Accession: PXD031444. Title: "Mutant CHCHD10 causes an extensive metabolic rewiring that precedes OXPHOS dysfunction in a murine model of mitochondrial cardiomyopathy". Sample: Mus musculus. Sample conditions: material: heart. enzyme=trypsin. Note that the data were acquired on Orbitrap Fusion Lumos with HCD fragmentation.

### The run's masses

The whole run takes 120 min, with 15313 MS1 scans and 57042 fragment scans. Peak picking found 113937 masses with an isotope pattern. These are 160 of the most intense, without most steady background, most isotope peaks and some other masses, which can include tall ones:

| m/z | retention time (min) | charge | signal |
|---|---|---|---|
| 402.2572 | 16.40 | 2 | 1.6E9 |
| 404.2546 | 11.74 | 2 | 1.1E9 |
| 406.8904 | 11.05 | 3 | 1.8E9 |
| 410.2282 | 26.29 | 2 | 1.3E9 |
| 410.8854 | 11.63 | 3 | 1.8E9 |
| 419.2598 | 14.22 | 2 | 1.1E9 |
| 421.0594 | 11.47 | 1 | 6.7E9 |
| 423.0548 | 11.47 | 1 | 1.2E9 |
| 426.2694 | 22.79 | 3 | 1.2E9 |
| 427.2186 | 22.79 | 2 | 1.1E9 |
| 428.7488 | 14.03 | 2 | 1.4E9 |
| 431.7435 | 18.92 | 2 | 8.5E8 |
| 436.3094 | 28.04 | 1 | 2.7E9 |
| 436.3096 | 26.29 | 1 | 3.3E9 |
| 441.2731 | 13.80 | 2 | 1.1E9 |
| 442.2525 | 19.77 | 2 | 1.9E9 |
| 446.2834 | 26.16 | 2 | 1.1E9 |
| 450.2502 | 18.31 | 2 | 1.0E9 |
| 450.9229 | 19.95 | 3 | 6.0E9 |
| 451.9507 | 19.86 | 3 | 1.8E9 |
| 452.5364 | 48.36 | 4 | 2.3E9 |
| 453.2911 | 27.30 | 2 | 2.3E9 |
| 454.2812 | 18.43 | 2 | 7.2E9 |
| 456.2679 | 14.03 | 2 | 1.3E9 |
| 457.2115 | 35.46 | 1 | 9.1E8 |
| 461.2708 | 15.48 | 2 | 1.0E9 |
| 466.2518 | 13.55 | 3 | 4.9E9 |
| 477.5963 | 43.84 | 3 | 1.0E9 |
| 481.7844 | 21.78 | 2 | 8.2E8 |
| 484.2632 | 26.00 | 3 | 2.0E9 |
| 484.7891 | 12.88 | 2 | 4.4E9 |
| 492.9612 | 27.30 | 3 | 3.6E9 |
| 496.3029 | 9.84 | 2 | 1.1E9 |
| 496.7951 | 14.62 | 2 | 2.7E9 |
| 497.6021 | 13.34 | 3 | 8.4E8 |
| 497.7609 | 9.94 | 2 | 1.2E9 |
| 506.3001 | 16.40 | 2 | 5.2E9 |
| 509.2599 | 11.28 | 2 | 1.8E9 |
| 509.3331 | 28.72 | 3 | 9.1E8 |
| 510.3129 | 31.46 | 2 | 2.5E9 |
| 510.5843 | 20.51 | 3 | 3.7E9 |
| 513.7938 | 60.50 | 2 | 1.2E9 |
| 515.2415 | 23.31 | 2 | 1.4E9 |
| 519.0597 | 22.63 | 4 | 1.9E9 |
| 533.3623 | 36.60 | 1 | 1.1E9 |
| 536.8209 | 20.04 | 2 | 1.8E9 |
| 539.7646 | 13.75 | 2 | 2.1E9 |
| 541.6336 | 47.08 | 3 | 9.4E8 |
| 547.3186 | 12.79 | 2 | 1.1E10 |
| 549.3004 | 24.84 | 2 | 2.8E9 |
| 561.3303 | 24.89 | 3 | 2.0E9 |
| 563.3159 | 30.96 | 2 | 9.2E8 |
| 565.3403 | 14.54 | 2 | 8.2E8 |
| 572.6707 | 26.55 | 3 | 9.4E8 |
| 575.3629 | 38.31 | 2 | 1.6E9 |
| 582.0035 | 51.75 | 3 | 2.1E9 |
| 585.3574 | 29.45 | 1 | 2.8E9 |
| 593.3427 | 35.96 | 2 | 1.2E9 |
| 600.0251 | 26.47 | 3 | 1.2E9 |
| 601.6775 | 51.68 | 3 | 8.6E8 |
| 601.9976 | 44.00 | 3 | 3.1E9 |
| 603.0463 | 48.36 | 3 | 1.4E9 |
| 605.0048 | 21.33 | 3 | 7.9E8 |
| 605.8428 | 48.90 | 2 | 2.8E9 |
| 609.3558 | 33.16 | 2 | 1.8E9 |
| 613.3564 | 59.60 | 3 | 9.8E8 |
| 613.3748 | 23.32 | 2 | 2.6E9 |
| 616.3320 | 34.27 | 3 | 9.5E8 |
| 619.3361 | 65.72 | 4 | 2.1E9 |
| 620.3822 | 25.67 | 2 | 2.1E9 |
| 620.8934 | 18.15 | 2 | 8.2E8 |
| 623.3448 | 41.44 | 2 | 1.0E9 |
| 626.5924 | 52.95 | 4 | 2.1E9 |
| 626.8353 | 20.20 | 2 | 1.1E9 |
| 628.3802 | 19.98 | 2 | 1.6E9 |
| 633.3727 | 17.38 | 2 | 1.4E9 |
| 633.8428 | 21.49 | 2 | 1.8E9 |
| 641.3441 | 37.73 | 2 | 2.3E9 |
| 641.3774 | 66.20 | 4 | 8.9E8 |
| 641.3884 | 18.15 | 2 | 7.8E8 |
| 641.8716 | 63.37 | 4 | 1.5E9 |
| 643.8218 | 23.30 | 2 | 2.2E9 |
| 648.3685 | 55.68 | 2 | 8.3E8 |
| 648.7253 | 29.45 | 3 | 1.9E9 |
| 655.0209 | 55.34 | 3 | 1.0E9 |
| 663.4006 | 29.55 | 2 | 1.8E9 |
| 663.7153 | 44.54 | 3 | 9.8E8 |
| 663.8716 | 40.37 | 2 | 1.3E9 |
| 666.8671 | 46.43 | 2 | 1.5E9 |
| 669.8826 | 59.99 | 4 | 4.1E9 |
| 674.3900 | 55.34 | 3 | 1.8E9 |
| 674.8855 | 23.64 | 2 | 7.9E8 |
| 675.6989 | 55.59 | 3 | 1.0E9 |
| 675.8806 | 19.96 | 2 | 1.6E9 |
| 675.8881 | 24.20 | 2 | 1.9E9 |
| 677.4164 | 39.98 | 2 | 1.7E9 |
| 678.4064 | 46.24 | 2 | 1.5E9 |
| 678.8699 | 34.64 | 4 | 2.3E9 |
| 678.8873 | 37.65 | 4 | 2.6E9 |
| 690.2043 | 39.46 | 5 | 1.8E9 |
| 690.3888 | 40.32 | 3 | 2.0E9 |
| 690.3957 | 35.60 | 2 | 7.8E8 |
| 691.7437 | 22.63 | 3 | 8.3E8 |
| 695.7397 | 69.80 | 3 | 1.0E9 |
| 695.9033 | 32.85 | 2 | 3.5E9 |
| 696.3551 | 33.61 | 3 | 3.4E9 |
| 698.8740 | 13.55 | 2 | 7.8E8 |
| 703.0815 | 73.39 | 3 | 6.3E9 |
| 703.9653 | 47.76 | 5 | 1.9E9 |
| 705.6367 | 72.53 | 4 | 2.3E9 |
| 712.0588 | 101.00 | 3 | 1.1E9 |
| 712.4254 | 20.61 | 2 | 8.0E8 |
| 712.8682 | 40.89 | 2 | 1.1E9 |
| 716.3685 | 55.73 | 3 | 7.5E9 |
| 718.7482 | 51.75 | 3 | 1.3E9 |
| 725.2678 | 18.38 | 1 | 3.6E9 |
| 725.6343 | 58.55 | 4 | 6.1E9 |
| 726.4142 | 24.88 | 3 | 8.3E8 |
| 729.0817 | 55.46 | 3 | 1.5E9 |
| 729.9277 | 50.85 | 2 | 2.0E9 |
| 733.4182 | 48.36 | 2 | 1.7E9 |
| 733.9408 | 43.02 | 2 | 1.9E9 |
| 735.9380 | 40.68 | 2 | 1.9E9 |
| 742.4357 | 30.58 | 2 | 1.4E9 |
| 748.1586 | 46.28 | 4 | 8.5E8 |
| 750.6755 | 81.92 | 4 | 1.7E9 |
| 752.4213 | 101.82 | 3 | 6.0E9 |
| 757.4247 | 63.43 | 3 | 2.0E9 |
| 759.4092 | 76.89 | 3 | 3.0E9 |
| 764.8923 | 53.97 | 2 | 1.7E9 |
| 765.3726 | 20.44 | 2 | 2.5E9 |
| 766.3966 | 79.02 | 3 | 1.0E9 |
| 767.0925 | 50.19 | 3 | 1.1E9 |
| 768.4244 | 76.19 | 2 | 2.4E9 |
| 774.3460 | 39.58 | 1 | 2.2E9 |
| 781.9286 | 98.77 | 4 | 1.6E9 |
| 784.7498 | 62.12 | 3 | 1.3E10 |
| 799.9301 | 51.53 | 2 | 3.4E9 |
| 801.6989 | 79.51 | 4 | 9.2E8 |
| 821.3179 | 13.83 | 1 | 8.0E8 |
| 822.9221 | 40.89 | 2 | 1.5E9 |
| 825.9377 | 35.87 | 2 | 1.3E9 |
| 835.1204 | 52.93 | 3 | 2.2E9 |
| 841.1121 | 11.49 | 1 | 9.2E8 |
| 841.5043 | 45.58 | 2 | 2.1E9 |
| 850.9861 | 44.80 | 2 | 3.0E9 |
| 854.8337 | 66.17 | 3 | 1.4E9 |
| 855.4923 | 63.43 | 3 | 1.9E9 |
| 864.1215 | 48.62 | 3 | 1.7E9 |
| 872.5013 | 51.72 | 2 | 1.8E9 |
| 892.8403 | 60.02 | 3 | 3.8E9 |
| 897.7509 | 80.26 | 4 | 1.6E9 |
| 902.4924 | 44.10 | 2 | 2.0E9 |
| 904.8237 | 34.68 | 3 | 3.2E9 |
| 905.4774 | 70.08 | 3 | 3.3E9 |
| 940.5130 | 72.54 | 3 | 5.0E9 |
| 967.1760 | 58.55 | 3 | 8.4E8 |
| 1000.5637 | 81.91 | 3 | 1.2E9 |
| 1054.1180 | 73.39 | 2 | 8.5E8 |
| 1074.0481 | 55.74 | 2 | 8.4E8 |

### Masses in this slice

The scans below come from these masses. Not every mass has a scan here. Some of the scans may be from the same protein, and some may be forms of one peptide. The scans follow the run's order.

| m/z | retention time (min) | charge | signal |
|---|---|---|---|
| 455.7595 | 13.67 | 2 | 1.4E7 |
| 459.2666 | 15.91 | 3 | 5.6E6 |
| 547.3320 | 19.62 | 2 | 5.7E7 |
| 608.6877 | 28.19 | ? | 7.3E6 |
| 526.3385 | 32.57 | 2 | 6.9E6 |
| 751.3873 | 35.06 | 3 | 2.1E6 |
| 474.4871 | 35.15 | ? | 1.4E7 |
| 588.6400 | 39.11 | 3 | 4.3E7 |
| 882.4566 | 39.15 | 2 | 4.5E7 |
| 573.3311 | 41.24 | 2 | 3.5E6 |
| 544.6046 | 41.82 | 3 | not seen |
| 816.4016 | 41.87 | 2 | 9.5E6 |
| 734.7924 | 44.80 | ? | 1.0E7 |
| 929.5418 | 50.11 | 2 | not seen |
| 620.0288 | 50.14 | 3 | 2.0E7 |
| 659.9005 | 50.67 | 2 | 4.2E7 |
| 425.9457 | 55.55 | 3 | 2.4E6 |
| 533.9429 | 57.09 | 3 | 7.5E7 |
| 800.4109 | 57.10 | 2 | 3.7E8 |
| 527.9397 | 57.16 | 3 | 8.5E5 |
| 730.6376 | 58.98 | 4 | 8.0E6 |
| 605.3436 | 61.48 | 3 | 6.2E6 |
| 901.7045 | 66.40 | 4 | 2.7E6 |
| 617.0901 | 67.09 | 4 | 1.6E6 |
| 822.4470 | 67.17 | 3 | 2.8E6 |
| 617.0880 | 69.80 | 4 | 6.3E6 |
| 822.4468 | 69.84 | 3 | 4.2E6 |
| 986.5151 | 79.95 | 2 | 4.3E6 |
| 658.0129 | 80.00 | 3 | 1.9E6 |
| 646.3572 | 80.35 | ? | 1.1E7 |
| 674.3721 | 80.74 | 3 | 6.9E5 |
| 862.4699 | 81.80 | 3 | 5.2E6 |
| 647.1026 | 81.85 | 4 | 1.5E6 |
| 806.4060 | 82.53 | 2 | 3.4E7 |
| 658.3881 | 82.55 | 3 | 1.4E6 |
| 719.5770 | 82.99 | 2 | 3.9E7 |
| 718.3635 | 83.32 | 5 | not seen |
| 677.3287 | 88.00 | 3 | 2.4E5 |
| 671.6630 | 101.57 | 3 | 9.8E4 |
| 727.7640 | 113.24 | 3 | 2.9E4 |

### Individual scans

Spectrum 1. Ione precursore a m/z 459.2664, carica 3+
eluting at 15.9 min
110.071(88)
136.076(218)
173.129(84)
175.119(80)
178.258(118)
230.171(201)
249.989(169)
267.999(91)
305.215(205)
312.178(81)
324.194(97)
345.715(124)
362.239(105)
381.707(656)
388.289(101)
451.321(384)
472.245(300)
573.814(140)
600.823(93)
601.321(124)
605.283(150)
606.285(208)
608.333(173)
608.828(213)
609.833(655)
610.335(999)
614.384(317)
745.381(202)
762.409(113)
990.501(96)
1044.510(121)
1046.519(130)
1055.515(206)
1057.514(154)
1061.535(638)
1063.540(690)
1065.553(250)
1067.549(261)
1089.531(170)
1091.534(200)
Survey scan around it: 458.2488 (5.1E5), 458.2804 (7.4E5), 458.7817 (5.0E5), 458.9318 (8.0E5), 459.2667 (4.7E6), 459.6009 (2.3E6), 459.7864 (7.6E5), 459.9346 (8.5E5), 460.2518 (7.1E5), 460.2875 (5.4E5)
Peaks accounted for:
136.08  Imm-Y
305.22  intact tag
451.32  y1
614.38  y2
762.41  b5
Candidate: [TMTpro]-ASPSDYK[TMTpro]
Certainty: 80%

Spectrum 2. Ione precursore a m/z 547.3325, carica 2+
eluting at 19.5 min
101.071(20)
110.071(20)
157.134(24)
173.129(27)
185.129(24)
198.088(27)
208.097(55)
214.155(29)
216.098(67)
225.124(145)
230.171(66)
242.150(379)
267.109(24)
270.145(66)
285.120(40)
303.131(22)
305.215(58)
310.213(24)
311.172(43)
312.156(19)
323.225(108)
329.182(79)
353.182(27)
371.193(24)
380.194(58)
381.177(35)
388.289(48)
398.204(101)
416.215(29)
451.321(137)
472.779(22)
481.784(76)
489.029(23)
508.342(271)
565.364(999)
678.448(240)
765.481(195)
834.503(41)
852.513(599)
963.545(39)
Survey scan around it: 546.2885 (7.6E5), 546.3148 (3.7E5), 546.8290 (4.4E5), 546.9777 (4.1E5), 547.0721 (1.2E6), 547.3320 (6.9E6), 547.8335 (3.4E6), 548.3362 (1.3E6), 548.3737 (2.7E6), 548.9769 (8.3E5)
Peaks accounted for:
101.07  Imm-Q
198.09  int. QS-18
214.16  a2
216.10  int. QS
225.12  b2-17
242.15  b2
285.12  int. QSS-18
303.13  int. QSS
305.22  intact tag
311.17  b3-18
312.16  b3-17
329.18  b3
398.20  b4-18
416.22  b4
451.32  y1
481.78  y7-18^2
508.34  y2
565.36  y3
678.45  y4
765.48  y5
834.50  y6-18
852.51  y6
963.55  y7-17
Candidate: IQSSLGGK[TMTpro]
Certainty: 99%

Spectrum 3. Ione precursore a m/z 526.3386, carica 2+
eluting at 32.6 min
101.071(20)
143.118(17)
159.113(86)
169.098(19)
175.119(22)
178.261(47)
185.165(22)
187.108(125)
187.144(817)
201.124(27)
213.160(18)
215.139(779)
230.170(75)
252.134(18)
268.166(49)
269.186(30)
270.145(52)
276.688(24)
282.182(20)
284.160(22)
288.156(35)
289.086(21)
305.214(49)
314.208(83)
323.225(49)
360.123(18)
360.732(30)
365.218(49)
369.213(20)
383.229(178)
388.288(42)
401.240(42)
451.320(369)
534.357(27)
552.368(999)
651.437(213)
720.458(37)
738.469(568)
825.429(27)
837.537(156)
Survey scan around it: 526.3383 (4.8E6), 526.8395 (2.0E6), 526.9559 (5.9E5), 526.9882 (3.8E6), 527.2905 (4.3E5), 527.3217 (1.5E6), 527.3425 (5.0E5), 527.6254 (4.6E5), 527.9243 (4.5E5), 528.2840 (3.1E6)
Peaks accounted for:
159.11  int. VS-28
169.10  int. VS-18
185.17  int. LV-28
187.11  int. VS
187.14  a2
201.12  int. VT
213.16  int. LV
215.14  b2
270.15  int. SVT-18
288.16  int. SVT
305.21  intact tag
314.21  b3
360.73  y4-18^2
383.23  b4-18
401.24  b4
451.32  y1
534.36  y2-18
552.37  y2
651.44  y3
720.46  y4-18
738.47  y4
837.54  y5
Candidate: TLVSVTK[TMTpro]
Certainty: 98%

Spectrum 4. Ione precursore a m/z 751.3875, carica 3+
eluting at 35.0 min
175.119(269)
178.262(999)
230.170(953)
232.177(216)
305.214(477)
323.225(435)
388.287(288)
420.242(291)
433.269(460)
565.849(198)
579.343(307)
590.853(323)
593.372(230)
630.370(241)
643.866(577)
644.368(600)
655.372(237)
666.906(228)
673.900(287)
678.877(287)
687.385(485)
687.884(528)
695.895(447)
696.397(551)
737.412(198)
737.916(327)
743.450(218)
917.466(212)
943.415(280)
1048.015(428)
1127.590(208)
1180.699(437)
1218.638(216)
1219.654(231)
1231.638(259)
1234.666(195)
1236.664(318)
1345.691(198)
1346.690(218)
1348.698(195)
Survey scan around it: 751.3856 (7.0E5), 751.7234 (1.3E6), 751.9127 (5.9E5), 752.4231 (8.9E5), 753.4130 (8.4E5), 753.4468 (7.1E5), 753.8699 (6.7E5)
Peaks accounted for:
175.12  y1
305.21  intact tag
420.24  b1
655.37  y9^2
943.42  b5
Candidate: [TMTpro]-DMYNDTLNGSTEK[TMTpro]R
Certainty: 60%

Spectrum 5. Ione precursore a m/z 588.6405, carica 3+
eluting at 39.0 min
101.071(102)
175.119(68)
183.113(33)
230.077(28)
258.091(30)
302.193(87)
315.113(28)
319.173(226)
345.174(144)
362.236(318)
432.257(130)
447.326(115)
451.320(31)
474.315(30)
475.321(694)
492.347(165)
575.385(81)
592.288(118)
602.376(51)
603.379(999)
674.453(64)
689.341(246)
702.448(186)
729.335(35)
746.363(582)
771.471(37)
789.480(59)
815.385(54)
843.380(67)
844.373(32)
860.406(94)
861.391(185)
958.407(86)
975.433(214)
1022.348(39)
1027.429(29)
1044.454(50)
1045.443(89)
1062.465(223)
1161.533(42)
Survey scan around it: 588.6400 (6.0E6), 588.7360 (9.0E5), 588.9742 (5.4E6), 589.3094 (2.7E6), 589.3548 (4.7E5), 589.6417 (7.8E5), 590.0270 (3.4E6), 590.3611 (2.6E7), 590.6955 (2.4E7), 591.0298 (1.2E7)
Peaks accounted for:
101.07  Imm-Q
175.12  y1
230.08  int. NN[Deamidated]
258.09  int. PC[Carbamidomethyl]
315.11  int. GPC[Carbamidomethyl]
319.17  y3
345.17  y6^2
362.24  b1
432.26  y4
447.33  a2
475.32  b2
575.39  a3
592.29  y5
603.38  b3
674.45  a4
689.34  y6
702.45  b4
729.34  y7-17
746.36  y7
771.47  b5-18
789.48  b5
843.38  y8-18
861.39  y8
958.41  y9-17
975.43  y9
1044.45  y10-18
1045.44  y10-17
1062.47  y10
1161.53  y11
Candidate: [TMTpro]-GIQVSNN[Deamidated]GPC[Carbamidomethyl]LGSR
Certainty: 95%

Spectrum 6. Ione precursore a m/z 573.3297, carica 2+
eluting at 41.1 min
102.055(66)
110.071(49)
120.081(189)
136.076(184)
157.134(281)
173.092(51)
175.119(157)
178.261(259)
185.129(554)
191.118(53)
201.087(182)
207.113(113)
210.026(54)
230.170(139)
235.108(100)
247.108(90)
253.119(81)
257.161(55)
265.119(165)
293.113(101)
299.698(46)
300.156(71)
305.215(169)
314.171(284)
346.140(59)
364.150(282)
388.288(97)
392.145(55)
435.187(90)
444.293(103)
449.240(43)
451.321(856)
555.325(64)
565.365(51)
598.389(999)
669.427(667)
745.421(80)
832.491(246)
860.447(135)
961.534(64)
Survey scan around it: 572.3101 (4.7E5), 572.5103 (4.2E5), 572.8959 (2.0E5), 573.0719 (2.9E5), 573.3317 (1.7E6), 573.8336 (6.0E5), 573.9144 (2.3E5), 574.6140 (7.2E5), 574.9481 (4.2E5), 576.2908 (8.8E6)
Peaks accounted for:
102.06  Imm-E
120.08  Imm-F
136.08  Imm-Y
157.13  a2
173.09  int. AE-28
185.13  b2
201.09  int. AE
207.11  int. YA-28
235.11  int. YA
265.12  int. EY-28
293.11  int. EY
305.22  intact tag
314.17  b3
346.14  int. AEY-18
364.15  int. AEY
435.19  int. AEYA
451.32  y1
598.39  y2
669.43  y3
832.49  y4
961.53  y5
Candidate: IAEYAFK[TMTpro]
Certainty: 99%

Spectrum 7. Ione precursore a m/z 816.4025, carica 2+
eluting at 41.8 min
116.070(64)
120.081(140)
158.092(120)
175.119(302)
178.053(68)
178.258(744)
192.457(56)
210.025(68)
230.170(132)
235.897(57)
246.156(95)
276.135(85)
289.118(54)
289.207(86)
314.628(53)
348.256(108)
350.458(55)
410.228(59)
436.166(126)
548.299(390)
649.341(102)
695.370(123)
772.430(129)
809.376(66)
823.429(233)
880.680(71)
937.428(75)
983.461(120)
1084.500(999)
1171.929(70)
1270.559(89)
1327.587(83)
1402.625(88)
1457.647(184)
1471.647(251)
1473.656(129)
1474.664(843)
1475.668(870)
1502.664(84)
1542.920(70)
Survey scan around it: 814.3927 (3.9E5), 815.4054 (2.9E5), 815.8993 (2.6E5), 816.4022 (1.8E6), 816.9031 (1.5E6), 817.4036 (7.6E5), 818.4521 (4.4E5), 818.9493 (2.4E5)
Peaks accounted for:
120.08  Imm-F
158.09  y1-17
175.12  y1
246.16  y2
436.17  int. FQC[Carbamidomethyl]
548.30  b3
649.34  y5
695.37  b4
809.38  y6
823.43  b5
937.43  y7
983.46  b6
1084.50  y8
1270.56  y10
Candidate: [TMTpro]-GADFQC[Carbamidomethyl]FQQAR
Certainty: 99%

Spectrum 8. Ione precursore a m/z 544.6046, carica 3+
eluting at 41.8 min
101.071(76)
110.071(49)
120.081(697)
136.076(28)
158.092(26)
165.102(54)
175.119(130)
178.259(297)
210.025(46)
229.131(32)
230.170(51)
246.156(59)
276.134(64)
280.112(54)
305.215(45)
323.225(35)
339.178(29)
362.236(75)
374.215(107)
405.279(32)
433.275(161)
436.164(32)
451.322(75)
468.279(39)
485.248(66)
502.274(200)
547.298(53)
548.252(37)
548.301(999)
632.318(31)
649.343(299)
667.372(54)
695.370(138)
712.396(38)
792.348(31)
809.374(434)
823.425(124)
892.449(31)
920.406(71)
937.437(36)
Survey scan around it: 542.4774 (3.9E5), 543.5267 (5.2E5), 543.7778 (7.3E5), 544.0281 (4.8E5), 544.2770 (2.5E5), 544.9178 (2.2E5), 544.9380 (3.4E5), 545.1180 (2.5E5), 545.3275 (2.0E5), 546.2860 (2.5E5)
Same neutral mass as scan 7, in a different charge state and at about the same time. Shared peaks include scan 7's b3, b4, b5, y1, y2, y5, y6 and y7.
Peaks accounted for:
101.07  Imm-Q
120.08  Imm-F
158.09  y1-17
175.12  y1
229.13  y2-17
246.16  y2
276.13  int. FQ
305.22  intact tag
362.24  b1
374.22  y3
405.28  a2
433.28  b2
436.16  int. FQC[Carbamidomethyl]
485.25  y4-17
502.27  y4
548.30  b3
632.32  y5-17
649.34  y5
667.37  a4
695.37  b4
792.35  y6-17
809.37  y6
823.43  b5
920.41  y7-17
937.44  y7
Candidate: [TMTpro]-GADFQC[Carbamidomethyl]FQQAR
Certainty: 99%

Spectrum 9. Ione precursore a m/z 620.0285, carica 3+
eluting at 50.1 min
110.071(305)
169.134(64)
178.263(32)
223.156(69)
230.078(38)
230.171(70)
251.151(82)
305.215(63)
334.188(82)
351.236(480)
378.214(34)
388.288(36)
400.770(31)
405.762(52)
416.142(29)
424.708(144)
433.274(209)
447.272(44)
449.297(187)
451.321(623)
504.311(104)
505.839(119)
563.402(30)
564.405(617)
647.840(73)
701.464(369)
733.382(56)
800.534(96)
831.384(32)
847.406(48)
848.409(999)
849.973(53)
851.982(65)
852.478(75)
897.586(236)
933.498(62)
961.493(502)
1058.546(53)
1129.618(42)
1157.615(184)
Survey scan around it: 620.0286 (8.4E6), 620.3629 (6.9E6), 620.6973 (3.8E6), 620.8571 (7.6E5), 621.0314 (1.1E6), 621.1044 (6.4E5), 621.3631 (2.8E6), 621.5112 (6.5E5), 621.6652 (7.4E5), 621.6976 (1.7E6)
Peaks accounted for:
110.07  Imm-H
223.16  int. HL-28
230.08  int. DN
251.15  int. HL
305.22  intact tag
334.19  int. PVH
351.24  y3^2
400.77  y4^2
416.14  int. ADND
433.27  b1
447.27  int. LPVH
449.30  y5^2
451.32  y1
504.31  b2
505.84  y6^2
564.41  y2
647.84  b9^2
701.46  y3
733.38  b4
800.53  y4
831.38  b5-17
848.41  b5
897.59  y5
933.50  a6
961.49  b6
1058.55  b7
1129.62  a8
1157.62  b8
Candidate: [TMTpro]-QADNDLPVHLK[TMTpro]
Certainty: 99%

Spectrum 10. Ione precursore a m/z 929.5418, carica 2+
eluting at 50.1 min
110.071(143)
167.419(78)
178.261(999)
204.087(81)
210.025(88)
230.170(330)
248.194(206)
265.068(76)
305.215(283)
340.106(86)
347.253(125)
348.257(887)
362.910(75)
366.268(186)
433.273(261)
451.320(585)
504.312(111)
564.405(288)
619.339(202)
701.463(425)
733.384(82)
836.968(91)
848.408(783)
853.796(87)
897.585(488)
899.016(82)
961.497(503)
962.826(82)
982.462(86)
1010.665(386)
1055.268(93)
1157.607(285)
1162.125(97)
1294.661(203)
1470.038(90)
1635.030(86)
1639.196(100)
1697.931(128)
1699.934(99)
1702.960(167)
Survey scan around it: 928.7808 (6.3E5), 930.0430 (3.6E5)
Same neutral mass as scan 9, at another charge and at about the same time. Recurring here: scan 9's b4, b5, b6, b8, y1, y2, y3 and y5.
Peaks accounted for:
110.07  Imm-H
305.22  intact tag
433.27  b1
451.32  y1
504.31  b2
564.41  y2
619.34  b3
701.46  y3
733.38  b4
848.41  b5
897.59  y5
961.50  b6
1010.67  y6
1157.61  b8
1294.66  b9
Candidate: [TMTpro]-QADNDLPVHLK[TMTpro]
Certainty: 99%

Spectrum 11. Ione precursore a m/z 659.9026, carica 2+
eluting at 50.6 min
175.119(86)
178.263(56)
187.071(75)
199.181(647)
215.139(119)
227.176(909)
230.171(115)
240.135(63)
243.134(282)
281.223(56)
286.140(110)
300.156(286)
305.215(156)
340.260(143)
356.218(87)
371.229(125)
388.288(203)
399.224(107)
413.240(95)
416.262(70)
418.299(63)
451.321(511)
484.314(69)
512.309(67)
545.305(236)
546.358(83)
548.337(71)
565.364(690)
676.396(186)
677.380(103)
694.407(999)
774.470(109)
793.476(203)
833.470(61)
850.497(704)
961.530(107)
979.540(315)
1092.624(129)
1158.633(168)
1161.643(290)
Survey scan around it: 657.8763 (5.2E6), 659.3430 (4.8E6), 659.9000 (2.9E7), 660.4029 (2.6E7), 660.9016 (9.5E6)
Peaks accounted for:
187.07  int. EG
199.18  a2
215.14  int. LE-28
227.18  b2
243.13  int. LE
286.14  int. EGV
300.16  int. LEG
305.22  intact tag
340.26  b3
356.22  int. LLE
399.22  int. LEGV
413.24  int. LLEG
451.32  y1
548.34  y2-17
565.36  y2
676.40  y3-18
677.38  y3-17
694.41  y3
793.48  y4
833.47  y5-17
850.50  y5
961.53  y6-18
979.54  y6
1092.62  y7
Candidate: LLLEGVENK[TMTpro]
Certainty: 99%

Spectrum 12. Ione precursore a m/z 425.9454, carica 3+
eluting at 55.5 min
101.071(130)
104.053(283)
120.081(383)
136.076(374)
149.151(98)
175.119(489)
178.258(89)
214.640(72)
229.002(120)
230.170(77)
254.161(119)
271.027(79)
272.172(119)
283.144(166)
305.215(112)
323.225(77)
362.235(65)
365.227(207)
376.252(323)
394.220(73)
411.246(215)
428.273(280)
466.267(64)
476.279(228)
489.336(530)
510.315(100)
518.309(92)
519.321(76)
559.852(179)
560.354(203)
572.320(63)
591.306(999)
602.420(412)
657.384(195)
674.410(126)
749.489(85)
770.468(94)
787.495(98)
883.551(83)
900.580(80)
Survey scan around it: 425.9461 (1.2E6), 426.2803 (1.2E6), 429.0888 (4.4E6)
Peaks accounted for:
120.08  Imm-F
175.12  y1
214.64  y3^2
254.16  int. PR
305.22  intact tag
376.25  b1
411.25  y3-17
428.27  y3
489.34  b2
510.32  y4-17
602.42  b3
657.38  y5-17
674.41  y5
749.49  b4
770.47  y6-17
787.50  y6
883.55  y7-17
900.58  y7
Candidate: [TMTpro]-ALLFVPRR
Certainty: 99%

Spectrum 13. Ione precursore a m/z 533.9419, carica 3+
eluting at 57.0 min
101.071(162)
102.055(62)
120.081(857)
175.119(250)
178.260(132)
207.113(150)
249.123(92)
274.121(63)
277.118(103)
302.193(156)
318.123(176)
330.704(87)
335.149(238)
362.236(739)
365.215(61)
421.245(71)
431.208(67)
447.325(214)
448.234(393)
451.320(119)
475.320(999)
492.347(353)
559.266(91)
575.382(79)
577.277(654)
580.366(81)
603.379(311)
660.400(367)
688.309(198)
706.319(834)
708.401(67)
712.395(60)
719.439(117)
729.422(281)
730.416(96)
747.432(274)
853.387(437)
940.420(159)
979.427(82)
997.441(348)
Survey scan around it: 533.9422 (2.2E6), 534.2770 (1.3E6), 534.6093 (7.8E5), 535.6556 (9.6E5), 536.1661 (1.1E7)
Peaks accounted for:
101.07  Imm-Q
102.06  Imm-E
120.08  Imm-F
175.12  y1
249.12  int. FE-28
274.12  int. LC[Carbamidomethyl]
277.12  int. FE
318.12  y2-17
335.15  y2
362.24  b1
431.21  y3-17
447.33  a2
448.23  y3
475.32  b2
559.27  y4-18
575.38  a3
577.28  y4
603.38  b3
660.40  b4
688.31  y5-18
706.32  y5
719.44  a5
729.42  b5-18
747.43  b5
853.39  y6
940.42  y7
979.43  y8-18
997.44  y8
Candidate: [TMTpro]-GLQGSFEELC[Carbamidomethyl]R
Certainty: 99%

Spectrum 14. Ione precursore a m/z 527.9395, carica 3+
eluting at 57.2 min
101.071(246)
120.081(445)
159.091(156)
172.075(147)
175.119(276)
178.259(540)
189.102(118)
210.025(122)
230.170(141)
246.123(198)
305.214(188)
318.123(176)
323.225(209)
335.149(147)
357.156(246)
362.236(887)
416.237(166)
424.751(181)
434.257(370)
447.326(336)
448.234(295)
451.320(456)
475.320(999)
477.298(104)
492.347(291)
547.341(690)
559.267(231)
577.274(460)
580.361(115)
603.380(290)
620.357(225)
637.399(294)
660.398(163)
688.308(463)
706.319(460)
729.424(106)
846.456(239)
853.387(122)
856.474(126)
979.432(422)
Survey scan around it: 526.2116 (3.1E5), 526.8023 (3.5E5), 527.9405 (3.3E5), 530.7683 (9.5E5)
Compared with scan 13, this peptide measures about 18.01 Da lighter. The peaks in common include scan 13's b3, b4, y1, y2, y3, y4, y5 and y6. Shifted by that mass: scan 13's b5 to 729.42, y8 to 979.43.
Peaks accounted for:
101.07  Imm-Q
120.08  Imm-F
175.12  y1
305.21  intact tag
318.12  y2-17
335.15  y2
362.24  b1
447.33  a2
448.23  y3
475.32  b2
559.27  y4-18
577.27  y4
603.38  b3
660.40  b4
688.31  y5-18
706.32  y5
729.42  b5
853.39  y6
979.43  y8
Candidate: [TMTpro]-GLQGS[Dehydrated]FEELC[Carbamidomethyl]R
Certainty: 90%

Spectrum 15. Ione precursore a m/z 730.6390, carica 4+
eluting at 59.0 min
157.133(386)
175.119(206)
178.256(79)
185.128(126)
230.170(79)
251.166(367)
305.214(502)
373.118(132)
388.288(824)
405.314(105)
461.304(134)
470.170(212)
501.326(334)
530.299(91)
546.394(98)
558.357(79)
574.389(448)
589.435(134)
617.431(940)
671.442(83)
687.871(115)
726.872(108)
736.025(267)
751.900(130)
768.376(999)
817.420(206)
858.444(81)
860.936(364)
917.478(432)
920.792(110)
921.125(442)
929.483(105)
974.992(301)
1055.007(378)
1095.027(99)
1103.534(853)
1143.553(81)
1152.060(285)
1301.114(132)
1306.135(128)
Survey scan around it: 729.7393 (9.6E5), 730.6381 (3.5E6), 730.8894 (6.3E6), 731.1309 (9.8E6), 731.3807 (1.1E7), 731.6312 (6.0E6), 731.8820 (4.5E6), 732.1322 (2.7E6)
Peaks accounted for:
157.13  a2
175.12  y1
185.13  b2
251.17  y4^2
305.21  intact tag
373.12  int. PC[Carbamidomethyl]D
470.17  int. PPC[Carbamidomethyl]D
501.33  y4
530.30  y10^2
546.39  int. LK[TMTpro]
589.44  a3
617.43  b3
687.87  y13^2
736.03  y20^3
751.90  y14^2
768.38  y21^3
817.42  y15^2
858.44  y8-17
860.94  y16^2
917.48  y17^2
929.48  y9-17
974.99  y18^2
1055.01  y19^2
1095.03  y20-17^2
1103.53  y20^2
1143.55  y21-17^2
1152.06  y21^2
Candidate: ALK[TMTpro]PPC[Carbamidomethyl]DLSMQSVEIAGTTDGIRR
Certainty: 99%

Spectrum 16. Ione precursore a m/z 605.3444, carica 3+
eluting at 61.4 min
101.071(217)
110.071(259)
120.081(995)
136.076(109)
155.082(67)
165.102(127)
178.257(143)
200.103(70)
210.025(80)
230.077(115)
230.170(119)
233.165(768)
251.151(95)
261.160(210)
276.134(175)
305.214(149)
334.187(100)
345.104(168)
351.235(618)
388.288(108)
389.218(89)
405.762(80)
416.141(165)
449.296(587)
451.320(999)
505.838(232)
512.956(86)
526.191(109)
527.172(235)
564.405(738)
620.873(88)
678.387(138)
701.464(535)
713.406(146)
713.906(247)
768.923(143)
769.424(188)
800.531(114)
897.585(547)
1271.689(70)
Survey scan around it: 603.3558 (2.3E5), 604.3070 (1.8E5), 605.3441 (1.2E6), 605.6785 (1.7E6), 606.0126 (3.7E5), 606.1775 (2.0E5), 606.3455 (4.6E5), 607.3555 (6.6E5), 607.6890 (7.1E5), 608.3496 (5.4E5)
Relative to scan 9, this peptide measures about 44.05 Da lighter. The peaks in common include that scan's y1, y2, y3, y3^2, y4, y5, y5^2 and y6^2. Moved by the same mass: that scan's b1 to 389.22 (b3 here).
Peaks accounted for:
101.07  Imm-Q
110.07  Imm-H
120.08  Imm-F
200.10  int. QA
230.08  int. DN
233.17  a2
251.15  int. HL
261.16  b2
276.13  int. FQ
305.21  intact tag
334.19  int. PVH
345.10  int. DND
351.24  y3^2
389.22  b3
416.14  int. ADND
449.30  y5^2
451.32  y1
505.84  y6^2
564.41  y2
701.46  y3
713.41  y10^2
713.91  y10^2 isotope
768.92  y11-17^2
769.42  y11-17^2 isotope
800.53  y4
897.59  y5
Candidate: LFQADNDLPVHLK[TMTpro]
Certainty: 99%

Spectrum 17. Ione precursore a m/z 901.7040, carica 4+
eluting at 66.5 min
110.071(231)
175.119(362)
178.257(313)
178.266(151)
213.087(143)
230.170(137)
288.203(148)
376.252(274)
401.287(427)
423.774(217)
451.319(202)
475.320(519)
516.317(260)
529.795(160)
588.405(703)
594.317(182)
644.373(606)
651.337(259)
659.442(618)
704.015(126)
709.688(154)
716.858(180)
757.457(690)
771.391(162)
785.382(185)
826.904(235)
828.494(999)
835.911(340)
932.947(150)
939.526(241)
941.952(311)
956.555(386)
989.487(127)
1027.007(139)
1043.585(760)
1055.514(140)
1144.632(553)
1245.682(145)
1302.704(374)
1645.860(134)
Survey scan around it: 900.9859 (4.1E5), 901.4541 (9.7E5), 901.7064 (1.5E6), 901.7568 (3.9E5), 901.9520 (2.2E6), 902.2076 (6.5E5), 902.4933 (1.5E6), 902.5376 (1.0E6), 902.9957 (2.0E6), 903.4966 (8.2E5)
Peaks accounted for:
110.07  Imm-H
175.12  y1
213.09  int. PD
288.20  y2
376.25  b1
401.29  y3
475.32  b2
516.32  y4
588.41  b3
644.37  y5
659.44  b4
757.46  y6
828.49  y7
939.53  y8-17
956.56  y8
1043.59  y9
1144.63  y10
1245.68  y11
1302.70  y12
Candidate: [TMTpro]-AVLASM[Oxidation]DNENMHTPDIGGQGTTSQAIQDIIR
Certainty: 80%
Could also be: [TMTpro]-AVLASMDNENM[Oxidation]HTPDIGGQGTTSQAIQDIIR (prob. 20%)
The fragments leave the site open.

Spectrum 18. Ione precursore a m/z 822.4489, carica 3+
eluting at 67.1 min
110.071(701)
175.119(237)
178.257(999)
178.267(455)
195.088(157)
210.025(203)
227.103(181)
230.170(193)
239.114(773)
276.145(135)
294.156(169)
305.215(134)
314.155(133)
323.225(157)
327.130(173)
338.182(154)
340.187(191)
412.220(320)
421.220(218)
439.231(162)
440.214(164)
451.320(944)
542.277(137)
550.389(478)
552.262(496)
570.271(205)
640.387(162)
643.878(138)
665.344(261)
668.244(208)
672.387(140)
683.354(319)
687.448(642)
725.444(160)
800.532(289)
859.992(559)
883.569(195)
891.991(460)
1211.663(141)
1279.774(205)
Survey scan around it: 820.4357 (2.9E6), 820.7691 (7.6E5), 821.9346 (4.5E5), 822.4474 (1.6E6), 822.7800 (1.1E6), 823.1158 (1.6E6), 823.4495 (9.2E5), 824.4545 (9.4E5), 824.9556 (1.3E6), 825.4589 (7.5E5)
Peaks accounted for:
110.07  Imm-H
227.10  int. PE
239.11  b2
305.22  intact tag
327.13  int. PGDG
338.18  b3
340.19  int. PEL
421.22  b4-18
439.23  b4
440.21  int. PGDGI
451.32  y1
542.28  a5
550.39  y2
552.26  b5-18
570.27  b5
640.39  y9-64^2
643.88  y8^2
665.34  b6-18
672.39  y9^2
683.35  b6
687.45  y3
800.53  y4
859.99  y14-64^2
883.57  y5-64
891.99  y14^2
1279.77  y9-64
Candidate: HTVTMIPGDGIGPELM[Oxidation]LHVK[TMTpro]
Certainty: 85%
Could also be: HTVTMIPGDGIGP[Oxidation]ELMLHVK[TMTpro] (prob. 10%)
The fragments leave the site open.

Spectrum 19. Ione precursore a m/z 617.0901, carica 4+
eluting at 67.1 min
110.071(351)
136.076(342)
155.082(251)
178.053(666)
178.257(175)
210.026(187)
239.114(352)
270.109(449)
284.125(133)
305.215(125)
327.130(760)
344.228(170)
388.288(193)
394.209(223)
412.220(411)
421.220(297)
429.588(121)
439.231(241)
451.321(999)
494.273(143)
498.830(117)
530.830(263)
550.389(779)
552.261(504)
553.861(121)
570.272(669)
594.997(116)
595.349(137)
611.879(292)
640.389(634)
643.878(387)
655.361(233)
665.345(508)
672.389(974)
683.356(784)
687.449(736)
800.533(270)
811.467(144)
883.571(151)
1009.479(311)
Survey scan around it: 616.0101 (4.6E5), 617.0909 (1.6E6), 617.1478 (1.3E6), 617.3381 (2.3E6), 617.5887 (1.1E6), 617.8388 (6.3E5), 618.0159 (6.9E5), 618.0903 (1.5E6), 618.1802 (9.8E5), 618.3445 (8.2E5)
Same neutral mass as scan 18, at another charge and at about the same time. Recurring here: that scan's b5, b6, y1, y2, y3, y4, y8^2 and y9^2.
Peaks accounted for:
110.07  Imm-H
155.08  int. PG
239.11  b2
270.11  int. PGD
284.13  int. GPE
305.22  intact tag
327.13  int. PGDG
344.23  y3^2
421.22  b4-18
429.59  y8^3
439.23  b4
451.32  y1
498.83  y6-64^2
530.83  y6^2
550.39  y2
552.26  b5-18
570.27  b5
595.00  y14^3
595.35  y7^2
611.88  y8-64^2
640.39  y9-64^2
643.88  y8^2
655.36  a6
665.35  b6-18
672.39  y9^2
683.36  b6
687.45  y3
800.53  y4
883.57  y5-64
1009.48  b10
Candidate: HTVTMIPGDGIGPELM[Oxidation]LHVK[TMTpro]
Certainty: 99%

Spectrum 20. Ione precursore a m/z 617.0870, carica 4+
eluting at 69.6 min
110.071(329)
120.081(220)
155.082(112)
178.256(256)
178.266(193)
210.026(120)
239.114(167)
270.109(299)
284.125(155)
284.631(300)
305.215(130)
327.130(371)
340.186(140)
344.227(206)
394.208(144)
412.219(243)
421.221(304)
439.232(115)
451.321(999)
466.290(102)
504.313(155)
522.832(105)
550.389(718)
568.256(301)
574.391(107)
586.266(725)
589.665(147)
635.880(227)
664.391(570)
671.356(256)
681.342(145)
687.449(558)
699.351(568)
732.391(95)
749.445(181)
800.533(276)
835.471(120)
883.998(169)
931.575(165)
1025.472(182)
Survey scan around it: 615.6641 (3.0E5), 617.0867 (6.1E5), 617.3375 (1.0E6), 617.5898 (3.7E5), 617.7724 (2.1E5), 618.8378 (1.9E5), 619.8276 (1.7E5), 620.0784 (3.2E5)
Same neutral mass as scan 18, at another charge, but 3 min later. A modification may sit on another residue here, which would move the fragments between the two sites. Recurring here: scan 18's b2, b4, y1, y2, y3 and y4.
Peaks accounted for:
110.07  Imm-H
155.08  int. PG
239.11  b2
270.11  int. PGD
284.13  int. GPE
284.63  b5-18^2
305.22  intact tag
327.13  int. PGDG
340.19  int. PEL
344.23  y3^2
421.22  b4-18
439.23  b4
451.32  y1
466.29  y5^2
522.83  y6^2
550.39  y2
568.26  b5-18
586.27  b5
589.67  y14^3
635.88  y8^2
664.39  y9^2
671.36  a6
681.34  b6-18
687.45  y3
699.35  b6
749.45  y11^2
800.53  y4
835.47  y13^2
884.00  y14^2
931.58  y5
1025.47  b10
Candidate: HTVTM[Oxidation]IPGDGIGPELMLHVK[TMTpro]
Certainty: 99%

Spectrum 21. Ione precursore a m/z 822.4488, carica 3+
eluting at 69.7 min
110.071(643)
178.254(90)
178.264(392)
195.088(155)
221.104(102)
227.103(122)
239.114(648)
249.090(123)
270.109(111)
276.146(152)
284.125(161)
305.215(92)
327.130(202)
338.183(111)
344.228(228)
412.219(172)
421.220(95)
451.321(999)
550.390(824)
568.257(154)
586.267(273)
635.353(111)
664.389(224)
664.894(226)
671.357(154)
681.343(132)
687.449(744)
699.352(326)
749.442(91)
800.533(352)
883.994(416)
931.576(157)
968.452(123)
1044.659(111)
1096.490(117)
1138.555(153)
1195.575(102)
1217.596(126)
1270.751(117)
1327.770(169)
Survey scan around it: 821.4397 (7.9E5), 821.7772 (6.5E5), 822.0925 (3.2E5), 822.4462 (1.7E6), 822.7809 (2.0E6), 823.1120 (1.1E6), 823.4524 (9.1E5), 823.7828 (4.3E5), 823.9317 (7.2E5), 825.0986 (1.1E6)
Same precursor as scan 18, but 3 min later. A modification may sit on another residue here, which would move the fragments between the two sites. The peaks in common include scan 18's b2, b3, y1, y2, y3 and y4.
Peaks accounted for:
110.07  Imm-H
221.10  b2-18
227.10  int. PE
239.11  b2
249.09  int. TM[Oxidation]
270.11  int. PGD
284.13  int. GPE
305.22  intact tag
327.13  int. PGDG
338.18  b3
344.23  y3^2
421.22  b4-18
451.32  y1
550.39  y2
568.26  b5-18
586.27  b5
635.35  b6-64
664.39  y9^2
664.89  y9^2 isotope
671.36  a6
681.34  b6-18
687.45  y3
699.35  b6
749.44  y11^2
800.53  y4
883.99  y14^2
931.58  y5
968.45  b9
1044.66  y6
1138.56  b11
1195.58  b12
1270.75  y8
1327.77  y9
Candidate: HTVTM[Oxidation]IPGDGIGPELMLHVK[TMTpro]
Certainty: 99%

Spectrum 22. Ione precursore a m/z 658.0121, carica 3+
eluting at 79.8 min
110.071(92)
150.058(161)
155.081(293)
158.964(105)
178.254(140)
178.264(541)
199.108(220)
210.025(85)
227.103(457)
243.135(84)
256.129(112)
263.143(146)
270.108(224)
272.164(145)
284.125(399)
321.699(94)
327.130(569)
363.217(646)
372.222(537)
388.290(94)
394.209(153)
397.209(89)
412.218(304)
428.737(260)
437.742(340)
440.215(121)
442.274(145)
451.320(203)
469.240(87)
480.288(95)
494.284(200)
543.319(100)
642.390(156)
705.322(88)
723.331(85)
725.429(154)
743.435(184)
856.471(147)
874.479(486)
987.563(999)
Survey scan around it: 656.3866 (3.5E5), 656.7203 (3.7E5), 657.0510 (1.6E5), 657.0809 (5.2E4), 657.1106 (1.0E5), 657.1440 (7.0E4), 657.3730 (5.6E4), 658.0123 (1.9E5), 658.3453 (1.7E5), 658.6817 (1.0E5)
Peaks accounted for:
110.07  Imm-H
150.06  y1
155.08  int. PG
199.11  int. PE-28
227.10  int. PE
243.14  int. EL
263.14  y2
270.11  int. PGD
272.16  b2^2
284.13  int. GPE
321.70  b3^2
327.13  int. PGDG
363.22  b4-18^2
372.22  b4^2
397.21  int. IGPE
428.74  b5-18^2
437.74  b5^2
440.22  int. PGDGI
442.27  b1
494.28  b6^2
543.32  b2
642.39  b3
725.43  b4-18
743.44  b4
856.47  b5-18
874.48  b5
987.56  b6
Candidate: [TMTpro]-HTVTMIPGDGIGPELM
Certainty: 99%

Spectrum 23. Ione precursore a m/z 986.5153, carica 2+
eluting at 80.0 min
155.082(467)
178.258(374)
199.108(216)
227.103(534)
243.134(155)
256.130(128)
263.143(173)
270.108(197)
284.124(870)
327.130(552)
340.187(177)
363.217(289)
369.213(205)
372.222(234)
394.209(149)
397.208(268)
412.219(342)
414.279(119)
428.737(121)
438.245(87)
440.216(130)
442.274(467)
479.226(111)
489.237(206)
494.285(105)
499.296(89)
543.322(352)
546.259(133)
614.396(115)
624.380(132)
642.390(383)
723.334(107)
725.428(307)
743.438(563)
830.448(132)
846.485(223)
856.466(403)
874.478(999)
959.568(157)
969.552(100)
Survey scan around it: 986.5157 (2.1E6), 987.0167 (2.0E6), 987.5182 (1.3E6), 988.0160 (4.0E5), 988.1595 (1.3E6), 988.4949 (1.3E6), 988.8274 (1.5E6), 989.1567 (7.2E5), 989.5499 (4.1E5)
The same neutral mass as scan 22, at another charge and at about the same time. The peaks in common include scan 22's b1, b2, b3, b4, b5 and y2.
Peaks accounted for:
155.08  int. PG
199.11  int. PE-28
227.10  int. PE
243.13  int. EL
263.14  y2
270.11  int. PGD
284.12  int. GPE
327.13  int. PGDG
340.19  int. PEL
397.21  int. IGPE
414.28  a1
440.22  int. PGDGI
442.27  b1
489.24  y4
543.32  b2
546.26  y5
614.40  a3
624.38  b3-18
642.39  b3
725.43  b4-18
743.44  b4
846.49  a5
856.47  b5-18
874.48  b5
969.55  b6-18
Candidate: [TMTpro]-HTVTMIPGDGIGPELM
Certainty: 99%

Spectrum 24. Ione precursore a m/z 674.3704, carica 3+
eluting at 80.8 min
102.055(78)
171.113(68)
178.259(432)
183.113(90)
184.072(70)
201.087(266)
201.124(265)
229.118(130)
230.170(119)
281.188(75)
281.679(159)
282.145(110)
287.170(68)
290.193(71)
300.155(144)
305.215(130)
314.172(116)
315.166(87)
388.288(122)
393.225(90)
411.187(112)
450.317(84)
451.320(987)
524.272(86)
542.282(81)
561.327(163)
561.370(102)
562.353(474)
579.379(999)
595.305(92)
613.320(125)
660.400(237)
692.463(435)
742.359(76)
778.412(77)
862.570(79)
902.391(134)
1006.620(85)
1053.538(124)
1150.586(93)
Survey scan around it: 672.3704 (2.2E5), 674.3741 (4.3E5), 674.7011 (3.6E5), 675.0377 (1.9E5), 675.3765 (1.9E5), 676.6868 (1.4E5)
Peaks accounted for:
102.06  a1
171.11  int. VA
201.09  int. AE
201.12  a2
229.12  b2
281.68  y2-17^2
282.15  b3-18
290.19  y2^2
300.16  b3
305.22  intact tag
314.17  int. AEL
315.17  int. IGSG
411.19  b4-18
451.32  y1
524.27  b5-18
542.28  b5
561.37  y2-18
562.35  y2-17
579.38  y2
595.31  b6-18
613.32  b6
692.46  y3
742.36  b7
862.57  y5
902.39  b8
1006.62  y7
Candidate: EVAELAEC[Carbamidomethyl]IGSGLIQK[TMTpro]
Certainty: 99%

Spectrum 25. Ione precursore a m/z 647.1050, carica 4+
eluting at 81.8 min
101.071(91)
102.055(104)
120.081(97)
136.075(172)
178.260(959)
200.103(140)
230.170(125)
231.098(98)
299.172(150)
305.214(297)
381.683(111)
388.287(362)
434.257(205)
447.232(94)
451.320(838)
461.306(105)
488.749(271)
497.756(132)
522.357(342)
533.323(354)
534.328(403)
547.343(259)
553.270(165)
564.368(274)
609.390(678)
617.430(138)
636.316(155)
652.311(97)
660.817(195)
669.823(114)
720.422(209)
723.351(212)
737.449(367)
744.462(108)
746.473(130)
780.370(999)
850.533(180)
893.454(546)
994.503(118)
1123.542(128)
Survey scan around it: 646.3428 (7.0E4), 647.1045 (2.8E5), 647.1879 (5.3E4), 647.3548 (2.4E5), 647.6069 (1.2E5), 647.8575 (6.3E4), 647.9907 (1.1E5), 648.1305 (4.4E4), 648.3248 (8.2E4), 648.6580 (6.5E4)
Peaks accounted for:
101.07  Imm-Q
102.06  Imm-E
200.10  int. AQ
231.10  int. TE
299.17  int. VAQ
305.21  intact tag
451.32  y1
522.36  y2
609.39  y3
636.32  b3
720.42  y4-17
723.35  b4
737.45  y4
780.37  b5
850.53  y5
893.45  b6
994.50  b7
1123.54  b8
Candidate: [TMTpro]-TDDSGLTEQSVAQVLQSAK[TMTpro]
Certainty: 99%

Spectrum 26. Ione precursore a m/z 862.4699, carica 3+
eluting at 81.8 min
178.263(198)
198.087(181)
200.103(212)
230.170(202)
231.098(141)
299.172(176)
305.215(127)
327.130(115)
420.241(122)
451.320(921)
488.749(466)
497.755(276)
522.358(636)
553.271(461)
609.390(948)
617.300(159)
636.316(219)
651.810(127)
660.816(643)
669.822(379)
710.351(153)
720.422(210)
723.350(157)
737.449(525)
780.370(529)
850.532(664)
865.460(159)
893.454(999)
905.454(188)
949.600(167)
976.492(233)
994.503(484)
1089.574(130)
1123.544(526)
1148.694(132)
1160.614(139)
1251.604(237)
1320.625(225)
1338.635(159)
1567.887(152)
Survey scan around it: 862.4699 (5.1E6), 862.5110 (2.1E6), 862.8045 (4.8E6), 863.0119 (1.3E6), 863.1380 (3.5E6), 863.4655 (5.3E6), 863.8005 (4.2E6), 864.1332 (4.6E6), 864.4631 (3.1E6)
The same neutral mass as scan 25, in a different charge state and at about the same time. The peaks in common include that scan's b6, b7, b8, y1, y2, y3, y4 and y5.
Peaks accounted for:
200.10  int. AQ
231.10  int. TE
299.17  int. VAQ
305.22  intact tag
451.32  y1
522.36  y2
609.39  y3
636.32  b3
720.42  y4-17
723.35  b4
737.45  y4
780.37  b5
850.53  y5
865.46  a6
893.45  b6
949.60  y6
976.49  b7-18
994.50  b7
1123.54  b8
1148.69  y8
1251.60  b9
1320.63  b10-18
1338.64  b10
Candidate: [TMTpro]-TDDSGLTEQSVAQVLQSAK[TMTpro]
Certainty: 99%

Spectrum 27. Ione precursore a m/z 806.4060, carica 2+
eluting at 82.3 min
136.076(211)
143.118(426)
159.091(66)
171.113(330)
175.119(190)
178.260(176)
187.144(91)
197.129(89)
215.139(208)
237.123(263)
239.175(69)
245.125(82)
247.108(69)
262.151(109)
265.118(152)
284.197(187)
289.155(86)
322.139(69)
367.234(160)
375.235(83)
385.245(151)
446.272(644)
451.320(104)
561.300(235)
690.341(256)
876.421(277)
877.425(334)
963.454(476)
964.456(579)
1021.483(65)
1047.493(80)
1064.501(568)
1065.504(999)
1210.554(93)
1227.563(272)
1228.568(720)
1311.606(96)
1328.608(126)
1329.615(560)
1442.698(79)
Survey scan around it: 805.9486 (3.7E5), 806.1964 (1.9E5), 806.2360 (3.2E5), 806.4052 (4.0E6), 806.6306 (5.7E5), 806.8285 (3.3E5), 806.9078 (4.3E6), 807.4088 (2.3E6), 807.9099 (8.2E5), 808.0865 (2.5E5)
Peaks accounted for: nothing assigned
Candidate: no confident match

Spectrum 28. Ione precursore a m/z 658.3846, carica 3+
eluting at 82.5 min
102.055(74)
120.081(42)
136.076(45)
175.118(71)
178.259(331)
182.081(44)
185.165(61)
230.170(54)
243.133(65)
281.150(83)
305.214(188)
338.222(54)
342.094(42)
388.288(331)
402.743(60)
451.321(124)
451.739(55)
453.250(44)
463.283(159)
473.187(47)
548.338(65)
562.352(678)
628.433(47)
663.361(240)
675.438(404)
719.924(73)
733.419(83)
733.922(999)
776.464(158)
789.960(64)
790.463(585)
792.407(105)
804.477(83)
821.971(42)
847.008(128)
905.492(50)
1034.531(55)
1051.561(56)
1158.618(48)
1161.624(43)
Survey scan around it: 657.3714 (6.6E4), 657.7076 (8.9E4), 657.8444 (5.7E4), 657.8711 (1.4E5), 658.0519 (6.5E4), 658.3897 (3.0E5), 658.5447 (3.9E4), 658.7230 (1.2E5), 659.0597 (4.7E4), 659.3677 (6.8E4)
Peaks accounted for:
102.06  Imm-E
136.08  Imm-Y
182.08  y1
243.13  int. LE
281.15  y2
305.21  intact tag
463.28  b2
473.19  int. LEDD
548.34  int. DK[TMTpro]
562.35  b3
663.36  int. DDK[TMTpro]
675.44  b4
733.92  b8^2
790.46  b9^2
792.41  int. EDDK[TMTpro]
804.48  b5
847.01  b10^2
1034.53  b7
Candidate: [TMTpro]-SAVLEDDK[TMTpro]LLVY
Certainty: 99%

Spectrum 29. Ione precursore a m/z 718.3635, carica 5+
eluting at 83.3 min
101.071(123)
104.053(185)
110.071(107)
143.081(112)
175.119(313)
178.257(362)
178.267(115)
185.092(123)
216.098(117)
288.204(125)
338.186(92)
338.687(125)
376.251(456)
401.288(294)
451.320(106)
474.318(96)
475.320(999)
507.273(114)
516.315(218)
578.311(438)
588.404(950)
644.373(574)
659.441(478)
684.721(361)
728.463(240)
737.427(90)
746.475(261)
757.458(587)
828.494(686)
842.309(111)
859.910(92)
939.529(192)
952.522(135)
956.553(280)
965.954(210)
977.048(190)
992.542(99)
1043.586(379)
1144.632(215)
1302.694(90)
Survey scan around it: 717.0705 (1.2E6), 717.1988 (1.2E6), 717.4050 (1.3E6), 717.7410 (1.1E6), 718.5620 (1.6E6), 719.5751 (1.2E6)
Peaks accounted for:
101.07  Imm-Q
104.05  Imm-M
110.07  Imm-H
175.12  y1
216.10  int. SQ
288.20  y2
376.25  b1
401.29  y3
475.32  b2
516.32  y4
588.40  b3
644.37  y5
659.44  b4
728.46  b5-18
746.48  b5
757.46  y6
828.49  y7
859.91  b13^2
939.53  y8-17
956.55  y8
965.95  b15^2
992.54  b7
1043.59  y9
1144.63  y10
1302.69  y12
Candidate: [TMTpro]-AVLASMDNENMHTPDIGGQGTTSQAIQDIIR
Certainty: 99%

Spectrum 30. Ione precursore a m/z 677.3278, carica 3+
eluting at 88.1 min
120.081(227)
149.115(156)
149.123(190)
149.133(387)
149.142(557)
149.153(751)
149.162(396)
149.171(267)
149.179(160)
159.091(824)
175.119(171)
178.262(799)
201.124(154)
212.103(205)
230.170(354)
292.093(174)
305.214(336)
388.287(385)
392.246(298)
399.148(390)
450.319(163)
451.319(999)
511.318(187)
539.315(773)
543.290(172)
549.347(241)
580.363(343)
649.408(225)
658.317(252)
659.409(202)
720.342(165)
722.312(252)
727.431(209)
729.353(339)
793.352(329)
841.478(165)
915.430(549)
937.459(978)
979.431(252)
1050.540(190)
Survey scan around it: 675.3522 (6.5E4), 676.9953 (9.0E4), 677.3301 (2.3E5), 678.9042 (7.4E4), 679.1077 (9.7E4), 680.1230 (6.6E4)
Peaks accounted for:
120.08  Imm-F
159.09  Imm-W
175.12  y1
305.21  intact tag
392.25  b1
399.15  int. PGED
511.32  a2
539.32  b2
543.29  y5-64
658.32  y6-64
722.31  y6
729.35  y7-64
793.35  y7
915.43  y8-64
937.46  b6
979.43  y8
1050.54  b7
Candidate: [TMTpro]-SFPGEDIWADVM[Oxidation]ADR at M+1
Certainty: 99%

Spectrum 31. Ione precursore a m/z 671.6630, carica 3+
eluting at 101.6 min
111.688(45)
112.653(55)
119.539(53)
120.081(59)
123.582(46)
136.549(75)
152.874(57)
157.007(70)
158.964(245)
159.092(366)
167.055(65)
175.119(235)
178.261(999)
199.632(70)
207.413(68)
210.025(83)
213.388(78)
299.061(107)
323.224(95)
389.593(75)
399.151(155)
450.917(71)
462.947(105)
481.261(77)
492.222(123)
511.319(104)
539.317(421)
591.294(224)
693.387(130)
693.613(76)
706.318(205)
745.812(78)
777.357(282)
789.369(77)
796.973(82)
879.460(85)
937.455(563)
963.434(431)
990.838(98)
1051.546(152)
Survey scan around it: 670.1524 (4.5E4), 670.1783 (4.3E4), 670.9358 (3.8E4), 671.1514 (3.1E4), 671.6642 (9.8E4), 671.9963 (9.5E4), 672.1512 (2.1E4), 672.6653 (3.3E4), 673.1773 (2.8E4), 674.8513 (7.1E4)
Peaks accounted for:
120.08  Imm-F
159.09  Imm-W
175.12  y1
399.15  int. PGED
492.22  y4
511.32  a2
539.32  b2
591.29  y5
693.39  b4
706.32  y6
777.36  y7
937.46  b6
963.43  y8
Candidate: [TMTpro]-SFPGEDIWADVMADR
Certainty: 99%

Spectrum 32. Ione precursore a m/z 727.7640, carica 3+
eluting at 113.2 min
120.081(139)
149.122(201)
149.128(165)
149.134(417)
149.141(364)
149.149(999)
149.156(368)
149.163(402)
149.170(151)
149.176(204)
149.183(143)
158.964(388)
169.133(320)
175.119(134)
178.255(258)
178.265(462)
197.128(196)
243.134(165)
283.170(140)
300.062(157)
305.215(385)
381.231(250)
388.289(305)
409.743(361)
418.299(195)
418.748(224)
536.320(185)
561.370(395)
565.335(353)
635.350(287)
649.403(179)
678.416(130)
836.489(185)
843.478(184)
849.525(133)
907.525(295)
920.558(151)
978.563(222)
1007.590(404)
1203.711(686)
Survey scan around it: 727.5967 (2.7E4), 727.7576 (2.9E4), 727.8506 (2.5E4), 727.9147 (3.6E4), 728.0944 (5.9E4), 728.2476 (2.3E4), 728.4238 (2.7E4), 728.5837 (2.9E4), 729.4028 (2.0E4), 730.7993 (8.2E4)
Peaks accounted for:
120.08  Imm-F
175.12  y1
305.22  intact tag
418.30  b1
536.32  y4
565.34  b2
649.40  y5
678.42  b3
836.49  b5
849.53  y7
907.53  b6
920.56  y8
978.56  b7
1007.59  y9
1203.71  y11
Candidate: [TMTpro]-LM[Oxidation]ITGAAPVSATVLTFLR
Certainty: 99%

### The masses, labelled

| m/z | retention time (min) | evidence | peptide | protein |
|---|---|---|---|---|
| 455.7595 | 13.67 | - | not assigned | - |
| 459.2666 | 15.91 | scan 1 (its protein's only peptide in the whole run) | [TMTpro]-ASPSDYK[TMTpro] (uncertain) | Ciita, if the peptide is right (rests on one peptide) |
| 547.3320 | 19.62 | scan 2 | IQSSLGGK[TMTpro] | Acsl1 |
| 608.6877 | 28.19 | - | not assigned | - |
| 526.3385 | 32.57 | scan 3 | TLVSVTK[TMTpro] | Hsp90aa1 |
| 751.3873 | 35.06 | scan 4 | [TMTpro]-DMYNDTLNGSTEK[TMTpro]R (uncertain) | Qki, if the peptide is right |
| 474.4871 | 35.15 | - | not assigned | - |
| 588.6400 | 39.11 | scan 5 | [TMTpro]-GIQVSNN[Deamidated]GPC[Carbamidomethyl]LGSR | Acsl1 |
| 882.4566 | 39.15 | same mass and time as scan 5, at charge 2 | [TMTpro]-GIQVSNN[Deamidated]GPC[Carbamidomethyl]LGSR | Acsl1 |
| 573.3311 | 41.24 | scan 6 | IAEYAFK[TMTpro] | Idh3g |
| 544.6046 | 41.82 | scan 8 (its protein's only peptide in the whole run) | [TMTpro]-GADFQC[Carbamidomethyl]FQQAR | Col18a1 (rests on one peptide) |
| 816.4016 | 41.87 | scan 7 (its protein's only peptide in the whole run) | [TMTpro]-GADFQC[Carbamidomethyl]FQQAR | Col18a1 (rests on one peptide) |
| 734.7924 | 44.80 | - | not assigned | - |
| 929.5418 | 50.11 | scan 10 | [TMTpro]-QADNDLPVHLK[TMTpro] | Cox7a1 |
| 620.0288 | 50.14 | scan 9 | [TMTpro]-QADNDLPVHLK[TMTpro] | Cox7a1 |
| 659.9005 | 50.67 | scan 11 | LLLEGVENK[TMTpro] | Acsl1 |
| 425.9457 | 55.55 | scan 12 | [TMTpro]-ALLFVPRR | Hsp90aa1 |
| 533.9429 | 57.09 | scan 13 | [TMTpro]-GLQGSFEELC[Carbamidomethyl]R | Acsl1 |
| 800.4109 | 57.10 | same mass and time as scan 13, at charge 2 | [TMTpro]-GLQGSFEELC[Carbamidomethyl]R | Acsl1 |
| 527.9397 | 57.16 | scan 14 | [TMTpro]-GLQGS[Dehydrated]FEELC[Carbamidomethyl]R | Acsl1 |
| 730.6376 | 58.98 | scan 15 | ALK[TMTpro]PPC[Carbamidomethyl]DLSMQSVEIAGTTDGIRR | Acsl1 |
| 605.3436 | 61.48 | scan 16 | LFQADNDLPVHLK[TMTpro] | Cox7a1 |
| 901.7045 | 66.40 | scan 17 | [TMTpro]-AVLASM[Oxidation]DNENMHTPDIGGQGTTSQAIQDIIR (site uncertain) | Idh3g |
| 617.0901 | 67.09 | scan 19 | HTVTMIPGDGIGPELM[Oxidation]LHVK[TMTpro] | Idh3g |
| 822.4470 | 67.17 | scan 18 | HTVTMIPGDGIGPELM[Oxidation]LHVK[TMTpro] (site uncertain) | Idh3g |
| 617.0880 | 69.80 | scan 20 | HTVTM[Oxidation]IPGDGIGPELMLHVK[TMTpro] | Idh3g |
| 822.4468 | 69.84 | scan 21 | HTVTM[Oxidation]IPGDGIGPELMLHVK[TMTpro] | Idh3g |
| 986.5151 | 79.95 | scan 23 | [TMTpro]-HTVTMIPGDGIGPELM | Idh3g |
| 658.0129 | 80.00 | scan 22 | [TMTpro]-HTVTMIPGDGIGPELM | Idh3g |
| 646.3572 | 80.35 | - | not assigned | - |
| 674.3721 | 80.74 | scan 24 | EVAELAEC[Carbamidomethyl]IGSGLIQK[TMTpro] | Acsl1 |
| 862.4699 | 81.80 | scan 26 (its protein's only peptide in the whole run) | [TMTpro]-TDDSGLTEQSVAQVLQSAK[TMTpro] | Copz2 (rests on one peptide) |
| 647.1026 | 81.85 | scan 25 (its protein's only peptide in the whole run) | [TMTpro]-TDDSGLTEQSVAQVLQSAK[TMTpro] | Copz2 (rests on one peptide) |
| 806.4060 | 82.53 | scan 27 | not assigned | - |
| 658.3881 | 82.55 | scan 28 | [TMTpro]-SAVLEDDK[TMTpro]LLVY | Acsl1 |
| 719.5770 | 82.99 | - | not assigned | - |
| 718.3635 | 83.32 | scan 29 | [TMTpro]-AVLASMDNENMHTPDIGGQGTTSQAIQDIIR | Idh3g |
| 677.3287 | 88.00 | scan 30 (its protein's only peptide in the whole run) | [TMTpro]-SFPGEDIWADVM[Oxidation]ADR at M+1 | Sirt3 (rests on one peptide) |
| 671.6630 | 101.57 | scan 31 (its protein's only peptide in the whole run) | [TMTpro]-SFPGEDIWADVMADR | Sirt3 (rests on one peptide) |
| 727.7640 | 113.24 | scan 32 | [TMTpro]-LM[Oxidation]ITGAAPVSATVLTFLR | Acsl1 |

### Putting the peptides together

- Scans 2, 5, 11, 13, 14, 15, 24, 28 and 32: 8 peptides of Long-chain-fatty-acid--CoA ligase 1 (Acsl1, P41216). These scans cover residues 50-85, 100-113, 126-141, 209-217, 421-428, 431-448 and 617-627 of its 699 residues.
- Scans 3 and 12: 2 peptides of Heat shock protein HSP 90-alpha (Hsp90aa1, P07901). These scans cover residues 340-347 and 541-547 of its 733 residues.
- Scans 6, 17, 18, 19, 20, 21, 22, 23 and 29: 4 peptides of Isocitrate dehydrogenase [NAD] subunit gamma 1, mitochondrial (Idh3g, P70404). These scans cover residues 55-74, 200-206 and 351-381 of its 393 residues.
- Scans 9, 10 and 16: 2 peptides of Cytochrome c oxidase subunit 7A1, mitochondrial (Cox7a1, P56392). These scans cover residues 32-44 of its 80 residues.